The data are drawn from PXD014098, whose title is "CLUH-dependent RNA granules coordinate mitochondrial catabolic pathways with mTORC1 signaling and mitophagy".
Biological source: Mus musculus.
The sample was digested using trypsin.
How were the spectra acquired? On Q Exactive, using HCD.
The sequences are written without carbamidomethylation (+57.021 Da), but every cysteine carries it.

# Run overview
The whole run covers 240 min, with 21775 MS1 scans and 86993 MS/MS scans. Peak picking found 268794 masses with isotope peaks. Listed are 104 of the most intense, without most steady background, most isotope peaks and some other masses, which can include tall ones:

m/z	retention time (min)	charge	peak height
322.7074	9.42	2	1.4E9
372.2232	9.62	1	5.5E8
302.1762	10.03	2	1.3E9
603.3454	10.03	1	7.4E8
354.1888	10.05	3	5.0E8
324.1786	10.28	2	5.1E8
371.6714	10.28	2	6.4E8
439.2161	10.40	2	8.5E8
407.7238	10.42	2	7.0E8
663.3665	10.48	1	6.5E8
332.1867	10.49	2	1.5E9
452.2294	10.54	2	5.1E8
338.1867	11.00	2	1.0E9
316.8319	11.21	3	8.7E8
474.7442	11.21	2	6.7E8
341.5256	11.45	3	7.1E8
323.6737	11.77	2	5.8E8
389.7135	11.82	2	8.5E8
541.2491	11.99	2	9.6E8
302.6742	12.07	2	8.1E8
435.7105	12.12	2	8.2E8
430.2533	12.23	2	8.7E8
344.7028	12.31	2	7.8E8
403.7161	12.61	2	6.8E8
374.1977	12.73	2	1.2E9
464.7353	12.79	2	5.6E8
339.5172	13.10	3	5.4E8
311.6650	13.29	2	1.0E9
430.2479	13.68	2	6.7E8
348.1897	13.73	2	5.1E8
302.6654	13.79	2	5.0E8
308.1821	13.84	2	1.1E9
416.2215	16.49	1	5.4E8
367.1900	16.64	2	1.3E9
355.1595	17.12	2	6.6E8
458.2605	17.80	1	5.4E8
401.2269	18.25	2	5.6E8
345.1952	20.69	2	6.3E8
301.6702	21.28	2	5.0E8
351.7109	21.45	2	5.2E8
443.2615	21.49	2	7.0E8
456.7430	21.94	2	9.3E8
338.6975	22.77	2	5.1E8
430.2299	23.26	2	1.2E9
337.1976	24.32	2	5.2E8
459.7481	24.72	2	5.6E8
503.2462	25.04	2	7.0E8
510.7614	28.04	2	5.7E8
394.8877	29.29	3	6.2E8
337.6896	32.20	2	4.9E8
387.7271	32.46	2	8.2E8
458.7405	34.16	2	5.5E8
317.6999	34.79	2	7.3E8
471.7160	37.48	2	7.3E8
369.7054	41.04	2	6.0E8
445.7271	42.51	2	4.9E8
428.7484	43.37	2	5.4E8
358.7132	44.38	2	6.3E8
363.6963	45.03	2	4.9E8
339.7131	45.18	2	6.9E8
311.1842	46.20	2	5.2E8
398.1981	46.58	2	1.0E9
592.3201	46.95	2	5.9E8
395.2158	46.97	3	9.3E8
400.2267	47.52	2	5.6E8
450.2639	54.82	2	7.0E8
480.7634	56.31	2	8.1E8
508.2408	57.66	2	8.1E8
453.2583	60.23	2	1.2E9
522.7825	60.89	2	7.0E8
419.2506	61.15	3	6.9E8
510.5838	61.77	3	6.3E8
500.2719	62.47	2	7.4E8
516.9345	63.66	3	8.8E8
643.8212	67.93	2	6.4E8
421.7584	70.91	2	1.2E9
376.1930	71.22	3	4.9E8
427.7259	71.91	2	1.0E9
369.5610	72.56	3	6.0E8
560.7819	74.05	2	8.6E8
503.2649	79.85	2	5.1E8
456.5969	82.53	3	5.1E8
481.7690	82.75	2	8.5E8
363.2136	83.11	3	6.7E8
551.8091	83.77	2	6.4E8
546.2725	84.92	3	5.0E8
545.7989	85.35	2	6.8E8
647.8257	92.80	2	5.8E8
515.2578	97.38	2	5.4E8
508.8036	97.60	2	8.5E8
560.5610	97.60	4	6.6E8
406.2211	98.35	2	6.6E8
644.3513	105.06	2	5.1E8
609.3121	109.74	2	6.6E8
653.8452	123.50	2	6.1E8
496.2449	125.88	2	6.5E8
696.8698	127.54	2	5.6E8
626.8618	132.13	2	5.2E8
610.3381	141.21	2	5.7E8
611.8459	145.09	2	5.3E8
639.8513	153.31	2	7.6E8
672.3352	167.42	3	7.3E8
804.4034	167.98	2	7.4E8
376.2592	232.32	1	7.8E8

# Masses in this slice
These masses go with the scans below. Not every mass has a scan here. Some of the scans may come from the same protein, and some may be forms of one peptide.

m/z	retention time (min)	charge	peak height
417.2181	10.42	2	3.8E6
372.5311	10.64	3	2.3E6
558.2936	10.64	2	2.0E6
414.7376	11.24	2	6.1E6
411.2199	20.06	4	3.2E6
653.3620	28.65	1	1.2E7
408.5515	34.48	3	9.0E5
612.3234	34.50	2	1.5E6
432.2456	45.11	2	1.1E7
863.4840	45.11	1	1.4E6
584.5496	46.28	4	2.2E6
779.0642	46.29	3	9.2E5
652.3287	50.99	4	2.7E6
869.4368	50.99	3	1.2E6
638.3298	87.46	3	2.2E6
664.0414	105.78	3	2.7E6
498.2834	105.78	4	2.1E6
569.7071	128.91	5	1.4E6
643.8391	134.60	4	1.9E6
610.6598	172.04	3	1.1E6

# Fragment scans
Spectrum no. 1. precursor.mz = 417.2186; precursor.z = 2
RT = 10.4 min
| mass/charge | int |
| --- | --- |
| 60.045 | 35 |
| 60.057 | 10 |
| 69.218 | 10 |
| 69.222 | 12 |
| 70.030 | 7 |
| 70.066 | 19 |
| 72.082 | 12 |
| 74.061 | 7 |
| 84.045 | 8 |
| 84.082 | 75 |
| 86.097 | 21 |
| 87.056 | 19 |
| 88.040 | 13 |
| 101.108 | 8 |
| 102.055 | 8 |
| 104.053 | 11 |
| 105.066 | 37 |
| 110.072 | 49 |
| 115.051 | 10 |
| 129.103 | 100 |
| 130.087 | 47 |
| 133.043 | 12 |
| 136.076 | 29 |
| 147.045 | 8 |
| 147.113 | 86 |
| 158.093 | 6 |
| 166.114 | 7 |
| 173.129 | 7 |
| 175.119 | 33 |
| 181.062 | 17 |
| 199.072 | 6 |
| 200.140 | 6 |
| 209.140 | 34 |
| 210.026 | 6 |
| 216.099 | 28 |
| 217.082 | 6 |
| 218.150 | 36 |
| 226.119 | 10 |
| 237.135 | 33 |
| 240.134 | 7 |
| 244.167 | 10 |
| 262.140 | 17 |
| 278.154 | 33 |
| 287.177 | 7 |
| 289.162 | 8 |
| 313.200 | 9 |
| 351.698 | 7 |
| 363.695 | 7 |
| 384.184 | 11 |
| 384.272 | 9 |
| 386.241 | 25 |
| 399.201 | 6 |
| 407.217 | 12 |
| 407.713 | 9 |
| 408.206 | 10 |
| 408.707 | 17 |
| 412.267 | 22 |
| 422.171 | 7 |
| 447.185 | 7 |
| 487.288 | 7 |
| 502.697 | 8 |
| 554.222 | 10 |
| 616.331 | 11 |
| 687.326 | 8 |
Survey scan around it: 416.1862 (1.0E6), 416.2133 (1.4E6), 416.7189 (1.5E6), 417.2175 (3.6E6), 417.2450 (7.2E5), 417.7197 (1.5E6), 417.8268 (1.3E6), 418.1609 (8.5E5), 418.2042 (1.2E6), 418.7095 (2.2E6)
Peak labels:
- 147.11: y1
- 262.14: y2
- 422.17: y3
- 313.20: b3
- 412.27: b4
- 687.33: b6
- 129.10: y1-H2O
- 130.09: y1-NH3
- 384.27: a4
- 408.71: precursor-NH3²⁺
- 72.08: imm. V
- 84.08: imm. K-NH3
- 88.04: imm. D
- 101.11: imm. K
- 133.04: imm. C(cam)
Matches:
  RGVVCDK (0.90)

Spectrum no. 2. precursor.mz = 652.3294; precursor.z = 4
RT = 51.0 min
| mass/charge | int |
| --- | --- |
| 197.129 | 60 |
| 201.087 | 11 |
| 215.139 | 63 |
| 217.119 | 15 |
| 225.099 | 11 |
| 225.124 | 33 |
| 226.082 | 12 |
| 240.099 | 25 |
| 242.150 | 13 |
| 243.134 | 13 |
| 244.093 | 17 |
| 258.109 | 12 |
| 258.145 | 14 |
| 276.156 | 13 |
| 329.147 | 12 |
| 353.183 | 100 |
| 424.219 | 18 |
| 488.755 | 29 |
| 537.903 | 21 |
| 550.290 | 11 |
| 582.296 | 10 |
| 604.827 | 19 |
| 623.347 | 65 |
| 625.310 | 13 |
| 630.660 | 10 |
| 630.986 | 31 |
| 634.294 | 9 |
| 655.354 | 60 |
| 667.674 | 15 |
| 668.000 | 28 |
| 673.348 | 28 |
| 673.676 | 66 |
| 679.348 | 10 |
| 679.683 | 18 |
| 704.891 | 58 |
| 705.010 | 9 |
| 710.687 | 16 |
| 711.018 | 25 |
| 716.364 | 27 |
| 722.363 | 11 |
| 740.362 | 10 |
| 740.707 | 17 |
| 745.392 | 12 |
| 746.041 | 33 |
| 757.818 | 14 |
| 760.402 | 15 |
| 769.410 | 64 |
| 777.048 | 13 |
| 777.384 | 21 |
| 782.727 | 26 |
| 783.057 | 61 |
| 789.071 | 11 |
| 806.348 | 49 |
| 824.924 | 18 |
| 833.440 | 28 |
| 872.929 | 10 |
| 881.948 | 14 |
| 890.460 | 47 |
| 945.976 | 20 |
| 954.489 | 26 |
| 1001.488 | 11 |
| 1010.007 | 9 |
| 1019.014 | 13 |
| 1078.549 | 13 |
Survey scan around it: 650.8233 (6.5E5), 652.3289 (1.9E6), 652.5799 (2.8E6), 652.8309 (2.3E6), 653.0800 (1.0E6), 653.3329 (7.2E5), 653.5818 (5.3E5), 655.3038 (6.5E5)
Peak labels:
- 276.16: y2
- 604.83: y10²⁺
- 655.35: y11²⁺
- 704.89: y12²⁺
- 769.41: y13²⁺
- 833.44: y14²⁺
- 890.46: y15²⁺
- 954.49: y16²⁺
- 679.35: y17³⁺
- 722.36: y18³⁺
- 746.04: y19³⁺
- 243.13: b2
- 258.15: y2-H2O
- 760.40: y13-H2O²⁺
- 824.92: y14-NH3²⁺
- 881.95: y15-NH3²⁺
- 945.98: y16-NH3²⁺
- 1010.01: y17-NH3²⁺
- 225.12: b2-H2O
- 353.18: b3-H2O
- 424.22: b4-H2O
- 215.14: a2
- 201.09: int(AE)
- 240.10: int(EQ-H2O)
- 242.15: int(LQ)
- 258.11: int(EQ)
- 329.15: int(QAE)
- 679.68: y17³⁺ iso1
Matches:
  ELQAEQQNQEVTGRHQNQVLEK (0.99)

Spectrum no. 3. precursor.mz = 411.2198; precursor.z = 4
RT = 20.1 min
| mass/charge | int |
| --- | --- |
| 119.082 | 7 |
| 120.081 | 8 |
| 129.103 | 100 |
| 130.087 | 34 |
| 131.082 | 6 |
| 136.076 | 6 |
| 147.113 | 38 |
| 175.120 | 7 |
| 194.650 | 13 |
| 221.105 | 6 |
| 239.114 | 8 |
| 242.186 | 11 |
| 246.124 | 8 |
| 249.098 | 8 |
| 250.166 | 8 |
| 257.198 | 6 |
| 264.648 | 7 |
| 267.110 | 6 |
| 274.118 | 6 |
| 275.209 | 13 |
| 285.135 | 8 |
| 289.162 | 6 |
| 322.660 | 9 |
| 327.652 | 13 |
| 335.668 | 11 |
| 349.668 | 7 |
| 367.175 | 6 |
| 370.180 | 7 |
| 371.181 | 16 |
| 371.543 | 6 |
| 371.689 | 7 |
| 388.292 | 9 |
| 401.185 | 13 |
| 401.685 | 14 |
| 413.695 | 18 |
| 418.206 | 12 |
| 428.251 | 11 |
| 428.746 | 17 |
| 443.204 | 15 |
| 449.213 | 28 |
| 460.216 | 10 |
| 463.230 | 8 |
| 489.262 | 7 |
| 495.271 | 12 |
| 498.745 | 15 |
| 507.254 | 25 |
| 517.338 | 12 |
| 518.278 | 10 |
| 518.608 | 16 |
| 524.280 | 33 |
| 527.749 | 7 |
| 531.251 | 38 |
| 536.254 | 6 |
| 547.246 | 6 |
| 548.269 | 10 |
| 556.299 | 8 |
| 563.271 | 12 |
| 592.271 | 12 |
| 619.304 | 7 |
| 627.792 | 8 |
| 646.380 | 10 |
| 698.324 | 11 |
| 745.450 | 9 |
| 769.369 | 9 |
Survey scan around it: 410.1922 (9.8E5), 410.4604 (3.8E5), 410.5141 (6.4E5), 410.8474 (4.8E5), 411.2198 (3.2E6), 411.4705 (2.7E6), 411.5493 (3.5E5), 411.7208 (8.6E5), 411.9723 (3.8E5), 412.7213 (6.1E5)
Peak labels:
- 147.11: y1
- 275.21: y2
- 388.29: y3
- 194.65: y3²⁺
- 517.34: y4
- 646.38: y5
- 745.45: y6
- 495.27: y12³⁺
- 524.28: y13³⁺
- 531.25: b5
- 769.37: b7
- 449.21: b8²⁺
- 498.75: b9²⁺
- 563.27: b10²⁺
- 627.79: b11²⁺
- 129.10: y1-H2O
- 130.09: y1-NH3
- 257.20: y2-H2O
- 250.17: y4-H2O²⁺
- 428.25: y7-H2O²⁺
- 428.75: y7-NH3²⁺
- 131.08: a2
- 221.11: int(TH-H2O)
- 239.11: int(TH)
- 242.19: int(LK)
- 367.18: int(THQ)
- 460.22: int(STRD)
Matches:
  ASTRDTHQVEELKK (0.99)

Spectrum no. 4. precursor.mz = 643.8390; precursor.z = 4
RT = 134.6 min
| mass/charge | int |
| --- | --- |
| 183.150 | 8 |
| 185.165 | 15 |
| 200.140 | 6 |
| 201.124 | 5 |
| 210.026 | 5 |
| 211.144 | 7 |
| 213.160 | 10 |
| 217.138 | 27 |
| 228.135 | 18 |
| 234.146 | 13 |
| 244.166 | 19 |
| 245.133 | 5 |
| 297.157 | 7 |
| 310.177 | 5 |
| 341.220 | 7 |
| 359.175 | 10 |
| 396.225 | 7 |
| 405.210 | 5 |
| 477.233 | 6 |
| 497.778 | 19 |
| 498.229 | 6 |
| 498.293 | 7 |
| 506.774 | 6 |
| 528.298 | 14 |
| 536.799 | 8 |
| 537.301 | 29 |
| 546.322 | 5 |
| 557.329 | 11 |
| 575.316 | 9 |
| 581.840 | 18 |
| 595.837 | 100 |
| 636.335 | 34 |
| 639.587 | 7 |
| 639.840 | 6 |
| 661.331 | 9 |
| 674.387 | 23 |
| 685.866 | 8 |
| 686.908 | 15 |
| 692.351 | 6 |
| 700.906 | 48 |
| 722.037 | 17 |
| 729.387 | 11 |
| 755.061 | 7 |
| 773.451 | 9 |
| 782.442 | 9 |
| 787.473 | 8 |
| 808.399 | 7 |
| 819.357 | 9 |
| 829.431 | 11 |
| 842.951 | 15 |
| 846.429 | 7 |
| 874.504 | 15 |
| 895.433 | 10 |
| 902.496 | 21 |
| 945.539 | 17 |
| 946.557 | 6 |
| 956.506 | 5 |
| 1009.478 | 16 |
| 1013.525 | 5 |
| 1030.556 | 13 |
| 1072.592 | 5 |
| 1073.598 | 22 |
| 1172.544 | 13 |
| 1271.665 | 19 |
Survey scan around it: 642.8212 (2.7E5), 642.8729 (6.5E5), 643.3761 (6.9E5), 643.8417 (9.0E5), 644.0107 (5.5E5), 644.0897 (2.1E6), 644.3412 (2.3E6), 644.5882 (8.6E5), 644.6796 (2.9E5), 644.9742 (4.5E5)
Peak labels:
- 310.18: y2
- 661.33: y5
- 808.40: y6
- 895.43: y7
- 1009.48: y8
- 1172.54: y9
- 498.23: b4
- 497.78: b9²⁺
- 595.84: b11²⁺
- 700.91: b13²⁺
- 782.44: b14²⁺
- 956.51: b17²⁺
- 722.04: b19³⁺
- 755.06: b20³⁺
- 1073.60: b10-H2O
- 537.30: b10-H2O²⁺
- 639.59: precursor-NH3⁴⁺
- 639.84: precursor-NH3⁴⁺ iso1
Matches:
  REPDGIRVAPVPLYNSFHDVYK (0.90)
Likely also present: GVVQDLQQAISK (2+), giving y2 234.15, y5 546.32, y6 674.39, y7 787.47, y8 902.50, y9 1030.56

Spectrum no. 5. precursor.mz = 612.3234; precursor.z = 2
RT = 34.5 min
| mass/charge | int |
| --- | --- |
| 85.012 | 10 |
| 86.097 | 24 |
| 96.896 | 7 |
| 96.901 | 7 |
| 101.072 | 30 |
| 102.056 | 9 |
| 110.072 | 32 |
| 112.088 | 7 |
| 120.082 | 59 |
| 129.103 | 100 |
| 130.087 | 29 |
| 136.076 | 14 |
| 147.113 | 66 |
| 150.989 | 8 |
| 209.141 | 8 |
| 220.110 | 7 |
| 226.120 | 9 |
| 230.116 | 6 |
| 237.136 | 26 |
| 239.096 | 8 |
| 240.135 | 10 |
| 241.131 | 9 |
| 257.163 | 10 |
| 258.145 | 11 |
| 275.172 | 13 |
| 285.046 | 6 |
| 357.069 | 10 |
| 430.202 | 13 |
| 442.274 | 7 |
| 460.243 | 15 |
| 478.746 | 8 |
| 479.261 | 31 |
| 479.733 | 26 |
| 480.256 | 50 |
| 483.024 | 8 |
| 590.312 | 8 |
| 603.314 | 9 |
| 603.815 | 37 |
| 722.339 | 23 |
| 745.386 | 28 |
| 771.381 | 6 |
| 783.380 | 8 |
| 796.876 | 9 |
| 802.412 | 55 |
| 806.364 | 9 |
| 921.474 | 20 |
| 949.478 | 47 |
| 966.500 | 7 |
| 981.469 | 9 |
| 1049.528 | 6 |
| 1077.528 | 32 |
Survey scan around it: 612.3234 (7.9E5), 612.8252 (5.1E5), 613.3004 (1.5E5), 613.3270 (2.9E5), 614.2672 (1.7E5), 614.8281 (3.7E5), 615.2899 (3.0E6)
Peak labels:
- 147.11: y1
- 275.17: y2
- 479.26: y4
- 966.50: y9
- 442.27: b4
- 745.39: b7
- 802.41: b8
- 949.48: b9
- 1077.53: b10
- 129.10: y1-H2O
- 130.09: y1-NH3
- 257.16: y2-H2O
- 258.15: y2-NH3
- 241.13: b2-NH3
- 921.47: a9
- 603.31: precursor-H2O²⁺
- 603.82: precursor-NH3²⁺
- 86.10: imm. L/I
- 101.07: imm. Q
- 102.06: imm. E
- 112.09: imm. R-NH3
- 120.08: imm. F
Matches:
  TRLASSEGFQK (0.99)

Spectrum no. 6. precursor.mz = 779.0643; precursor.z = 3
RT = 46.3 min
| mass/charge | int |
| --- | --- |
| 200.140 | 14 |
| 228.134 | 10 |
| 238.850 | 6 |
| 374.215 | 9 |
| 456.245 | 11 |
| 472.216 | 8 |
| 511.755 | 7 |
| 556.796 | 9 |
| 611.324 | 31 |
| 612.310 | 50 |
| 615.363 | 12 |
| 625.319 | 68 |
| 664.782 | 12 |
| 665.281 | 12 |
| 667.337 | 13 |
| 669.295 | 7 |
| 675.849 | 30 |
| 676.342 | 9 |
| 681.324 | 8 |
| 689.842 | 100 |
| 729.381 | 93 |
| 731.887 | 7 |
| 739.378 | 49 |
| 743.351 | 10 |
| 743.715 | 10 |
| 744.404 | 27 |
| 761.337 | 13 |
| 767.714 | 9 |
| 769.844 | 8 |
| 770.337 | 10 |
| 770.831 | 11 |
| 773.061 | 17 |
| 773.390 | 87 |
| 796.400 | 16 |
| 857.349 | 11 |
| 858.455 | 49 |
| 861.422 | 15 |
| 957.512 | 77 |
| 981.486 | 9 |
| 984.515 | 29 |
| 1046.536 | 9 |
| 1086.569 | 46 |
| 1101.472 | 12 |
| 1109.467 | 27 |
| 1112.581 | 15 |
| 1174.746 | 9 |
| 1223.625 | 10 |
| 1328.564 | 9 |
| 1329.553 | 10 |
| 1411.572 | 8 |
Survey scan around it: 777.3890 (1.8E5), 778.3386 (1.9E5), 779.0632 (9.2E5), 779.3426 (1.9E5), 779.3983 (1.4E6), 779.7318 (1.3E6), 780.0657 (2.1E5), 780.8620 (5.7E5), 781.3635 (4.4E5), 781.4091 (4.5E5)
Peak labels:
- 374.22: y3
- 615.36: y5
- 744.40: y6
- 858.46: y7
- 957.51: y8
- 1086.57: y9
- 1223.63: y10
- 612.31: y10²⁺
- 676.34: y11²⁺
- 200.14: b2
- 984.52: b8
- 1112.58: b9
- 556.80: b9²⁺
- 625.32: b10²⁺
- 689.84: b11²⁺
- 739.38: b12²⁺
- 796.40: b13²⁺
- 981.49: b16²⁺
- 667.34: y11-H2O²⁺
- 681.32: b11-NH3²⁺
- 773.06: precursor-H2O³⁺
- 773.39: precursor-NH3³⁺
Matches:
  KAQRELEEQHEVNEQLQAR (0.99)

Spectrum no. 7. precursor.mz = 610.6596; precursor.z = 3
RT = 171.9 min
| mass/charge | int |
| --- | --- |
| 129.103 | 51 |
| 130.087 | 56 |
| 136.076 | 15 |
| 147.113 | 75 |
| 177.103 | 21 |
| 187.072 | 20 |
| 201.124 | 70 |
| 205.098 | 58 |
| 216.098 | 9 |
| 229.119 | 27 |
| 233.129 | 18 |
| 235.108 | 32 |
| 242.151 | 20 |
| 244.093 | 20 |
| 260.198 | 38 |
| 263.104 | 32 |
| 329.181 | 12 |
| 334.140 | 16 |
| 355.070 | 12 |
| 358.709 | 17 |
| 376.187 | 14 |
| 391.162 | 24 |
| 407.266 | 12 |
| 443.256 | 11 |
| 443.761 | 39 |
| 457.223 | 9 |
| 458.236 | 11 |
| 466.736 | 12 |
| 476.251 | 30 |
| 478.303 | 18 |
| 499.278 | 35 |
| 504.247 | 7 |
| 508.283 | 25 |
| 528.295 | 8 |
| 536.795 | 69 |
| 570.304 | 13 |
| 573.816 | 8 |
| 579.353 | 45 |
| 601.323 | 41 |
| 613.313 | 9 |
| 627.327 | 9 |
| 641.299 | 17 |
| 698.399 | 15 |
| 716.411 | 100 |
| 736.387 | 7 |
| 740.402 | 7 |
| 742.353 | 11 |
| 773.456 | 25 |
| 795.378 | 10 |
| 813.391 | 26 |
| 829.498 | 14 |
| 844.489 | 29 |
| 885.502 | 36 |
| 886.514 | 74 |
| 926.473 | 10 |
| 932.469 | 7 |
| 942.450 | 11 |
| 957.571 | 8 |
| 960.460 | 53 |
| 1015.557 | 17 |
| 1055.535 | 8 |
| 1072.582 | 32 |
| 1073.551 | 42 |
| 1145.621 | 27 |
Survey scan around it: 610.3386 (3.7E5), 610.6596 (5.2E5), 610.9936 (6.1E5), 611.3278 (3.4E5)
Peak labels:
- 147.11: y1
- 528.30: y4
- 885.50: y7
- 443.26: y7²⁺
- 1145.62: y9
- 229.12: b2
- 129.10: y1-H2O
- 130.09: y1-NH3
- 201.12: a2
- 329.18: int(LQS)
- 136.08: imm. Y
Matches:
  DILQSQPYPFILMHK (0.90)

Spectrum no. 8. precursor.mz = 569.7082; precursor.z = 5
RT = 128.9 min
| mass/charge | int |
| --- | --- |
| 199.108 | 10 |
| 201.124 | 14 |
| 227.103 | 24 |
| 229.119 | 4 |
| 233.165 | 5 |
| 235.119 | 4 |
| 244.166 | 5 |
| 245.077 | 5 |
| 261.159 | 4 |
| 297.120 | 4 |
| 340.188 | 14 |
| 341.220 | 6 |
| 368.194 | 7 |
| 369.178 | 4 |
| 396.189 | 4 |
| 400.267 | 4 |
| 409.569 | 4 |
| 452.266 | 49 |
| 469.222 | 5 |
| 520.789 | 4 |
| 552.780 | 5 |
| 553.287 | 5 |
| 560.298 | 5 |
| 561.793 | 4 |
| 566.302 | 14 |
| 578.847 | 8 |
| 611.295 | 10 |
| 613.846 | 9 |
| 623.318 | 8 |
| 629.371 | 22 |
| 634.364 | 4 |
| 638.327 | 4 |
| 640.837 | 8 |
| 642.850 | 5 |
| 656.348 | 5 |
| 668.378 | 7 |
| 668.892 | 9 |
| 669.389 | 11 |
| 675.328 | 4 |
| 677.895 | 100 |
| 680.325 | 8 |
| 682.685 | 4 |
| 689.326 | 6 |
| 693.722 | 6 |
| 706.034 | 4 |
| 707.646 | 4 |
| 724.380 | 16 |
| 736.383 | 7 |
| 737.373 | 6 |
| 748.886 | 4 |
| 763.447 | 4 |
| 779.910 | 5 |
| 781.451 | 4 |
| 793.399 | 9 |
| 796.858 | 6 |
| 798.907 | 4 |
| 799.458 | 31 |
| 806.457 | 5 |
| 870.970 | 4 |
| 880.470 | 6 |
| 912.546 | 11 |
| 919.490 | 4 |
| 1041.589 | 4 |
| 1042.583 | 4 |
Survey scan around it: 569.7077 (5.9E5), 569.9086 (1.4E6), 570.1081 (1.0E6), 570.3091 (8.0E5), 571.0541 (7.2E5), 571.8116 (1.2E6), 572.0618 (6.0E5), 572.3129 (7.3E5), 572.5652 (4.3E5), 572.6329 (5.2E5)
Peak labels:
- 244.17: y2
- 400.27: y3
- 578.85: y10²⁺
- 629.37: y11²⁺
- 677.90: y12²⁺
- 452.27: y12³⁺
- 806.46: y15²⁺
- 870.97: y16²⁺
- 469.22: b4
- 736.38: b7
- 793.40: b8
- 552.78: b11²⁺
- 689.33: b14²⁺
- 668.89: y12-H2O²⁺
- 669.39: y12-NH3²⁺
- 919.49: y17-H2O²⁺
- 680.33: b14-H2O²⁺
- 566.30: precursor-NH3⁵⁺
- 199.11: int(PT)
- 201.12: int(TV)
- 235.12: int(PH)
- 245.08: int(DE)
- 369.18: int(GPVD)
- 553.29: b11²⁺ iso1
Matches:
  APHYPGIGPVDESGIPTAIRTTVDRPK (0.90)

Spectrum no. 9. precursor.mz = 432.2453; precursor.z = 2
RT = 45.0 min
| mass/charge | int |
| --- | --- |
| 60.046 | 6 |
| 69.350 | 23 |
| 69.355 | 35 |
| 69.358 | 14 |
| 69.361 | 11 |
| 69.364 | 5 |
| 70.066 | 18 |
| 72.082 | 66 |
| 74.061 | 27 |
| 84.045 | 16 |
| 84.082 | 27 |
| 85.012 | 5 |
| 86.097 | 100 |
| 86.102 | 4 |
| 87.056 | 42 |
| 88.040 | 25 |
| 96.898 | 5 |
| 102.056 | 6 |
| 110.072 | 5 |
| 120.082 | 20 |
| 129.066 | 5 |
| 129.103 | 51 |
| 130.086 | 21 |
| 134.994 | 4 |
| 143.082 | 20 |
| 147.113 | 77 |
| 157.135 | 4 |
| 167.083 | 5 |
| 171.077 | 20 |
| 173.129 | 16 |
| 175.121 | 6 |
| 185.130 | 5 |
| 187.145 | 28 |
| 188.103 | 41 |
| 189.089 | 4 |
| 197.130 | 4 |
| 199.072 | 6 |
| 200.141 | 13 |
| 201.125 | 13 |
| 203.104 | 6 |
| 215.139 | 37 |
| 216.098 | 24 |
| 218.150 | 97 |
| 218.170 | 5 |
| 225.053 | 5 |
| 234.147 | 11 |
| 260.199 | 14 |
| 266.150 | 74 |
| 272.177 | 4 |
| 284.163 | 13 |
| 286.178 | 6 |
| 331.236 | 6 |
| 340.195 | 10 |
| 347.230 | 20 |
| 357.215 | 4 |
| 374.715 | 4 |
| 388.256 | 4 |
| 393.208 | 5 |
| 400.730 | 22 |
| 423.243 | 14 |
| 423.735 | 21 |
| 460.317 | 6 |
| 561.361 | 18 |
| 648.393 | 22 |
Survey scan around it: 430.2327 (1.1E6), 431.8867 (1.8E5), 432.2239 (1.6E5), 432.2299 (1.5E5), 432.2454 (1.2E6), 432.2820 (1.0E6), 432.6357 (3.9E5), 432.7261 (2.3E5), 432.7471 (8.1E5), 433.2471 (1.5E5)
Peak labels:
- 147.11: y1
- 260.20: y2
- 347.23: y3
- 460.32: y4
- 561.36: y5
- 648.39: y6
- 216.10: b2
- 129.10: y1-H2O
- 130.09: y1-NH3
- 272.18: y5-H2O²⁺
- 199.07: b2-NH3
- 87.06: a1
- 188.10: a2
- 423.24: precursor-H2O²⁺
- 423.74: precursor-NH3²⁺
- 60.05: imm. S
- 74.06: imm. T
- 84.08: imm. K-NH3
- 86.10: imm. L/I
Matches:
  NTSTLSLK (0.99)

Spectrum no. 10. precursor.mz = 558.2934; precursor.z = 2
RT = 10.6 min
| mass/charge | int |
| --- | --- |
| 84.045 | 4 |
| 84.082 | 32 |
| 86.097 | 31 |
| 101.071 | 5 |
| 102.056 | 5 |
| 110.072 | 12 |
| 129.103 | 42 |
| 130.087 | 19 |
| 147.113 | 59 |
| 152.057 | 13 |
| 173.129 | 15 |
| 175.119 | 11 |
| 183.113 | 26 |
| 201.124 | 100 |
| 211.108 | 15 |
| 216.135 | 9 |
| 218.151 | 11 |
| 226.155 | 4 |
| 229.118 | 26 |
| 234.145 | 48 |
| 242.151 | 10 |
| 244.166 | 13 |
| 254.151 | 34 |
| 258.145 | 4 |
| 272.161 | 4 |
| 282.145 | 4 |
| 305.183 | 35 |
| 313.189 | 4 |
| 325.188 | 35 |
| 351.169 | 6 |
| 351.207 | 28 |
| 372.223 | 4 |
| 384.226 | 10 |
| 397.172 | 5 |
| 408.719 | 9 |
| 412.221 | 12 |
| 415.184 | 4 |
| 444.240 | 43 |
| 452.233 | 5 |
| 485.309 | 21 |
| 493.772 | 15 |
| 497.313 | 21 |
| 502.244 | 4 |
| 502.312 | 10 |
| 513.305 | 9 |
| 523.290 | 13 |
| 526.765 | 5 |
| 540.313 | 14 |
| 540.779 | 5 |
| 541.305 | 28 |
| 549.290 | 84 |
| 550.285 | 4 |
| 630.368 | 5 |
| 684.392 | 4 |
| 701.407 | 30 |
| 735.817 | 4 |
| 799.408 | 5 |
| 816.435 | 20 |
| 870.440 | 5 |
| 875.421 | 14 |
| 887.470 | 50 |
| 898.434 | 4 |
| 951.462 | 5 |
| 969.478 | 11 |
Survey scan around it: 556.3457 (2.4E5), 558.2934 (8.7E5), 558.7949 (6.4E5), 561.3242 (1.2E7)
Peak labels:
- 147.11: y1
- 218.15: y2
- 502.31: y4
- 630.37: y5
- 701.41: y6
- 351.21: y6²⁺
- 816.44: y7
- 408.72: y7²⁺
- 887.47: y8
- 444.24: y8²⁺
- 493.77: y9²⁺
- 229.12: b2
- 415.18: b4
- 898.43: b8
- 969.48: b9
- 129.10: y1-H2O
- 130.09: y1-NH3
- 799.41: y7-NH3
- 870.44: y8-NH3
- 211.11: b2-H2O
- 282.15: b3-H2O
- 397.17: b4-H2O
- 951.46: b9-H2O
- 102.06: a1
- 201.12: a2
- 272.16: a3
- 549.29: precursor-H2O²⁺
- 84.05: imm. E-H2O
- 84.08: imm. K-NH3
- 101.07: imm. Q
Matches:
  EVADAQRQAK (0.99)

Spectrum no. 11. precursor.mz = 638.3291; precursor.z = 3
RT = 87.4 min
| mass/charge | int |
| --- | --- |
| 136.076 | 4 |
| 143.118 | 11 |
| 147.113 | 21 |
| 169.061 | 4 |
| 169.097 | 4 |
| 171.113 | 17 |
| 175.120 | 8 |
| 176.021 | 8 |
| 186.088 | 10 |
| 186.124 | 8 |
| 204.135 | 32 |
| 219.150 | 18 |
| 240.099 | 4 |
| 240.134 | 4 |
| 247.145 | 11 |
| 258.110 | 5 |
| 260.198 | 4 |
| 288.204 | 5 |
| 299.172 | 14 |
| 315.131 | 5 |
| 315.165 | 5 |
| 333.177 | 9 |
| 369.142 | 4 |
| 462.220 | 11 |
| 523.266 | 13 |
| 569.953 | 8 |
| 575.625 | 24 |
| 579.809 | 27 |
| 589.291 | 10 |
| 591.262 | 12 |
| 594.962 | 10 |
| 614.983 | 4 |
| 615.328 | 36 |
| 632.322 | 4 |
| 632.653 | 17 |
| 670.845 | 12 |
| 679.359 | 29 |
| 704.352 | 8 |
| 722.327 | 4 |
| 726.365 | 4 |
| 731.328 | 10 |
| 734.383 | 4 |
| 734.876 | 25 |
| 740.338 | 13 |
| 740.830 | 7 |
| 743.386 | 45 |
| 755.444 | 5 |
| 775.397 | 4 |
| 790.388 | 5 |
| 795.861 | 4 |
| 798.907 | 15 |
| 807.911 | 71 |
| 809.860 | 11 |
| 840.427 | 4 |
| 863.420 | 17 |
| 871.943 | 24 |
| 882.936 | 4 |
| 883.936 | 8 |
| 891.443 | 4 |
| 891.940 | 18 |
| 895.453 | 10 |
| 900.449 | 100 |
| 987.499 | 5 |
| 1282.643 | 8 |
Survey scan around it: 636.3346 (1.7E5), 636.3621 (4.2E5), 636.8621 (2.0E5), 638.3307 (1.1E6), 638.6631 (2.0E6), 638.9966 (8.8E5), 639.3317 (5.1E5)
Peak labels:
- 147.11: y1
- 204.14: y2
- 333.18: y3
- 462.22: y4
- 591.26: y5
- 704.35: y6
- 523.27: y9²⁺
- 579.81: y10²⁺
- 615.33: y11²⁺
- 679.36: y12²⁺
- 743.39: y13²⁺
- 807.91: y14²⁺
- 871.94: y15²⁺
- 900.45: y16²⁺
- 171.11: b2
- 299.17: b3
- 883.94: b16²⁺
- 186.12: y2-H2O
- 315.17: y3-H2O
- 670.85: y12-NH3²⁺
- 734.38: y13-H2O²⁺
- 734.88: y13-NH3²⁺
- 798.91: y14-H2O²⁺
- 863.42: y15-NH3²⁺
- 891.44: y16-H2O²⁺
- 891.94: y16-NH3²⁺
- 143.12: a2
- 632.32: precursor-H2O³⁺
- 632.65: precursor-NH3³⁺
- 186.09: int(GQ)
- 240.10: int(QE-H2O)
- 258.11: int(QE)
- 315.13: int(GQE)
Matches:
  LGQEQQALNRALEEEGK (0.99)

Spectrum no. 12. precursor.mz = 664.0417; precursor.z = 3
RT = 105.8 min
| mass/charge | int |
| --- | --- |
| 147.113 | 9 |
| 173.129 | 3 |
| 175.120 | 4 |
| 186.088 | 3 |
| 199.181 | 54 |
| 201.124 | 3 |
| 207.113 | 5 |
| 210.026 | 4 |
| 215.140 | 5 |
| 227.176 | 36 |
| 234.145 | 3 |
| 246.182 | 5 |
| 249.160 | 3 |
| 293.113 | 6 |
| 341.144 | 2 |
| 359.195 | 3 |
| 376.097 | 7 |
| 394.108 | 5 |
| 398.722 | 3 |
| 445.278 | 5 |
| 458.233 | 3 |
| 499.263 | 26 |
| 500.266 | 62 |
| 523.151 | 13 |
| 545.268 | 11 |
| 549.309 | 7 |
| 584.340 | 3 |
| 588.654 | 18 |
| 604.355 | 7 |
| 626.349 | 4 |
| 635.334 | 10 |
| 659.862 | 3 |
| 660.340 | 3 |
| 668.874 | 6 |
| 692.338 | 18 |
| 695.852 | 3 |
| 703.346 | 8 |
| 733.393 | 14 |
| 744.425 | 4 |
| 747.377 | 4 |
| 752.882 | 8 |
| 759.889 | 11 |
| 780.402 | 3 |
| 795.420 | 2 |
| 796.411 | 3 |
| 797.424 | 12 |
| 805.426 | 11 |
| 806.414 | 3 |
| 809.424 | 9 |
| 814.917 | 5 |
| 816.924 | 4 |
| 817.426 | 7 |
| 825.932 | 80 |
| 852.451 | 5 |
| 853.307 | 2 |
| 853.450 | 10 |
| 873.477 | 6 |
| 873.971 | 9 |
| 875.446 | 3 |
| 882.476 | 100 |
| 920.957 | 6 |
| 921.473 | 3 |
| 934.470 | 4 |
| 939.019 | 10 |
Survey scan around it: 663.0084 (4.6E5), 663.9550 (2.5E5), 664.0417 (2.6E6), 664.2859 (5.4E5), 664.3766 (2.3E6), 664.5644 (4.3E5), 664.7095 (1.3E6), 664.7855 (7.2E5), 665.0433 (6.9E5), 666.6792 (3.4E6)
Peak labels:
- 147.11: y1
- 246.18: y2
- 445.28: y4
- 744.43: y7
- 604.36: y11²⁺
- 668.87: y12²⁺
- 733.39: y13²⁺
- 797.42: y14²⁺
- 825.93: y15²⁺
- 882.48: y16²⁺
- 588.65: y16³⁺
- 939.02: y17²⁺
- 626.35: y17³⁺
- 227.18: b2
- 659.86: y12-H2O²⁺
- 816.92: y15-H2O²⁺
- 817.43: y15-NH3²⁺
- 873.48: y16-H2O²⁺
- 199.18: a2
- 186.09: int(GQ)
- 873.97: y16-H2O²⁺ iso1
Matches:
  LLLGQEEGLRHGLEAQVK (0.99)

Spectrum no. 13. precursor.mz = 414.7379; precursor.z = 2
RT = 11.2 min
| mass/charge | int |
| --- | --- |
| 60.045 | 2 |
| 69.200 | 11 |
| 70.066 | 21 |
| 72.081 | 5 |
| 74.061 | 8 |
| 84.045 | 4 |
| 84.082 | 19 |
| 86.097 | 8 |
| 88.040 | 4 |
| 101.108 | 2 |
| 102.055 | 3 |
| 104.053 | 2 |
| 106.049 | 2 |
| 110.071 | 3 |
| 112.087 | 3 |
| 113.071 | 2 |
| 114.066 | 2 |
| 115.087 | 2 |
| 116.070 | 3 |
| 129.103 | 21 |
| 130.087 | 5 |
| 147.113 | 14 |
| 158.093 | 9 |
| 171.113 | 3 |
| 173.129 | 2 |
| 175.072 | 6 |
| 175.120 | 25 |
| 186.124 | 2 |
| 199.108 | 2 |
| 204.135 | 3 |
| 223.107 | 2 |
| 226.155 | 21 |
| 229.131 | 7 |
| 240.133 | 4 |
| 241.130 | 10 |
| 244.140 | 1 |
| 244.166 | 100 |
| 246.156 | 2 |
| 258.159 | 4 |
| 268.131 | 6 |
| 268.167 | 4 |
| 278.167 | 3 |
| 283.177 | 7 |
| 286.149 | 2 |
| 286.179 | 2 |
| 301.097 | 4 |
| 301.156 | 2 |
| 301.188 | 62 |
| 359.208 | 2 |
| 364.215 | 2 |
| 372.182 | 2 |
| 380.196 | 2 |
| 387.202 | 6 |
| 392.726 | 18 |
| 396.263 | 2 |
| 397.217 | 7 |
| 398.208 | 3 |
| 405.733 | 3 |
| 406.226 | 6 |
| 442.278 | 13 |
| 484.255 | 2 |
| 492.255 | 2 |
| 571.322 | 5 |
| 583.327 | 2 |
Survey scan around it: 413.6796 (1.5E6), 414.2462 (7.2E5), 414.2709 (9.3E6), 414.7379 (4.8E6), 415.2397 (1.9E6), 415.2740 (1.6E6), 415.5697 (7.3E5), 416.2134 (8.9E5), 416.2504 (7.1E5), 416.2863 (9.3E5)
Peak labels:
- 175.12: y1
- 246.16: y2
- 442.28: y4
- 571.32: y5
- 364.22: y6²⁺
- 258.16: b2
- 387.20: b3
- 484.26: b4
- 583.33: b5
- 158.09: y1-NH3
- 229.13: y2-NH3
- 241.13: b2-NH3
- 74.06: a1
- 359.21: a3
- 405.73: precursor-H2O²⁺
- 406.23: precursor-NH3²⁺
- 268.17: int(PVA)
- 70.07: imm. P
- 72.08: imm. V
- 84.05: imm. E-H2O
- 102.06: imm. E
- 112.09: imm. R-NH3
Matches:
  TREPVAR (0.99)

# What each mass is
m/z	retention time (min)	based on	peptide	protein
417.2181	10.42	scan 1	RGVVCDK	Kynu
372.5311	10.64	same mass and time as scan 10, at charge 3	EVADAQRQAK	Cgn
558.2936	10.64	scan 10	EVADAQRQAK	Cgn
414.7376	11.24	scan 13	TREPVAR	Tlcd2
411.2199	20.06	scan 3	ASTRDTHQVEELKK	Cgn
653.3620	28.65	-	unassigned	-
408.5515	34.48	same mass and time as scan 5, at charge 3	TRLASSEGFQK	Cgn
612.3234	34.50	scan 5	TRLASSEGFQK	Cgn
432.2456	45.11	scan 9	NTSTLSLK	Tlcd2
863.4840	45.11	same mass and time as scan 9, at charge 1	NTSTLSLK	Tlcd2
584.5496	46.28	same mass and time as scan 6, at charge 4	KAQRELEEQHEVNEQLQAR	Cgn
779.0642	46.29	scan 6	KAQRELEEQHEVNEQLQAR	Cgn
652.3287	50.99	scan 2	ELQAEQQNQEVTGRHQNQVLEK	a variant or close relative of Cgn
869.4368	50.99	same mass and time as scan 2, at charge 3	ELQAEQQNQEVTGRHQNQVLEK	a variant or close relative of Cgn
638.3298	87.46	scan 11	LGQEQQALNRALEEEGK	Cgn
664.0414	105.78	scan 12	LLLGQEEGLRHGLEAQVK	Cgn
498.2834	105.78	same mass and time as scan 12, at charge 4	LLLGQEEGLRHGLEAQVK	Cgn
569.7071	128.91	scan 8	APHYPGIGPVDESGIPTAIRTTVDRPK	Sorbs2
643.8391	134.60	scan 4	REPDGIRVAPVPLYNSFHDVYK	Kynu
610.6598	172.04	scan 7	DILQSQPYPFILMHK	Tlcd2

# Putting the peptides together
- Scans 1 and 4: 2 peptides of Kynureninase (Kynu, Q9CXF0). These scans cover residues 421-449 of its 464 residues.
- Scans 2, 3, 5, 6, 10, 11 and 12: 7 peptides of Cingulin (Cgn, P59242) or of its close relatives.
- Scans 7, 9 and 13: 3 peptides of TLC domain-containing protein 2 (Tlcd2, Q8VC26). These scans cover residues 224-238 and 242-256 of its 310 residues.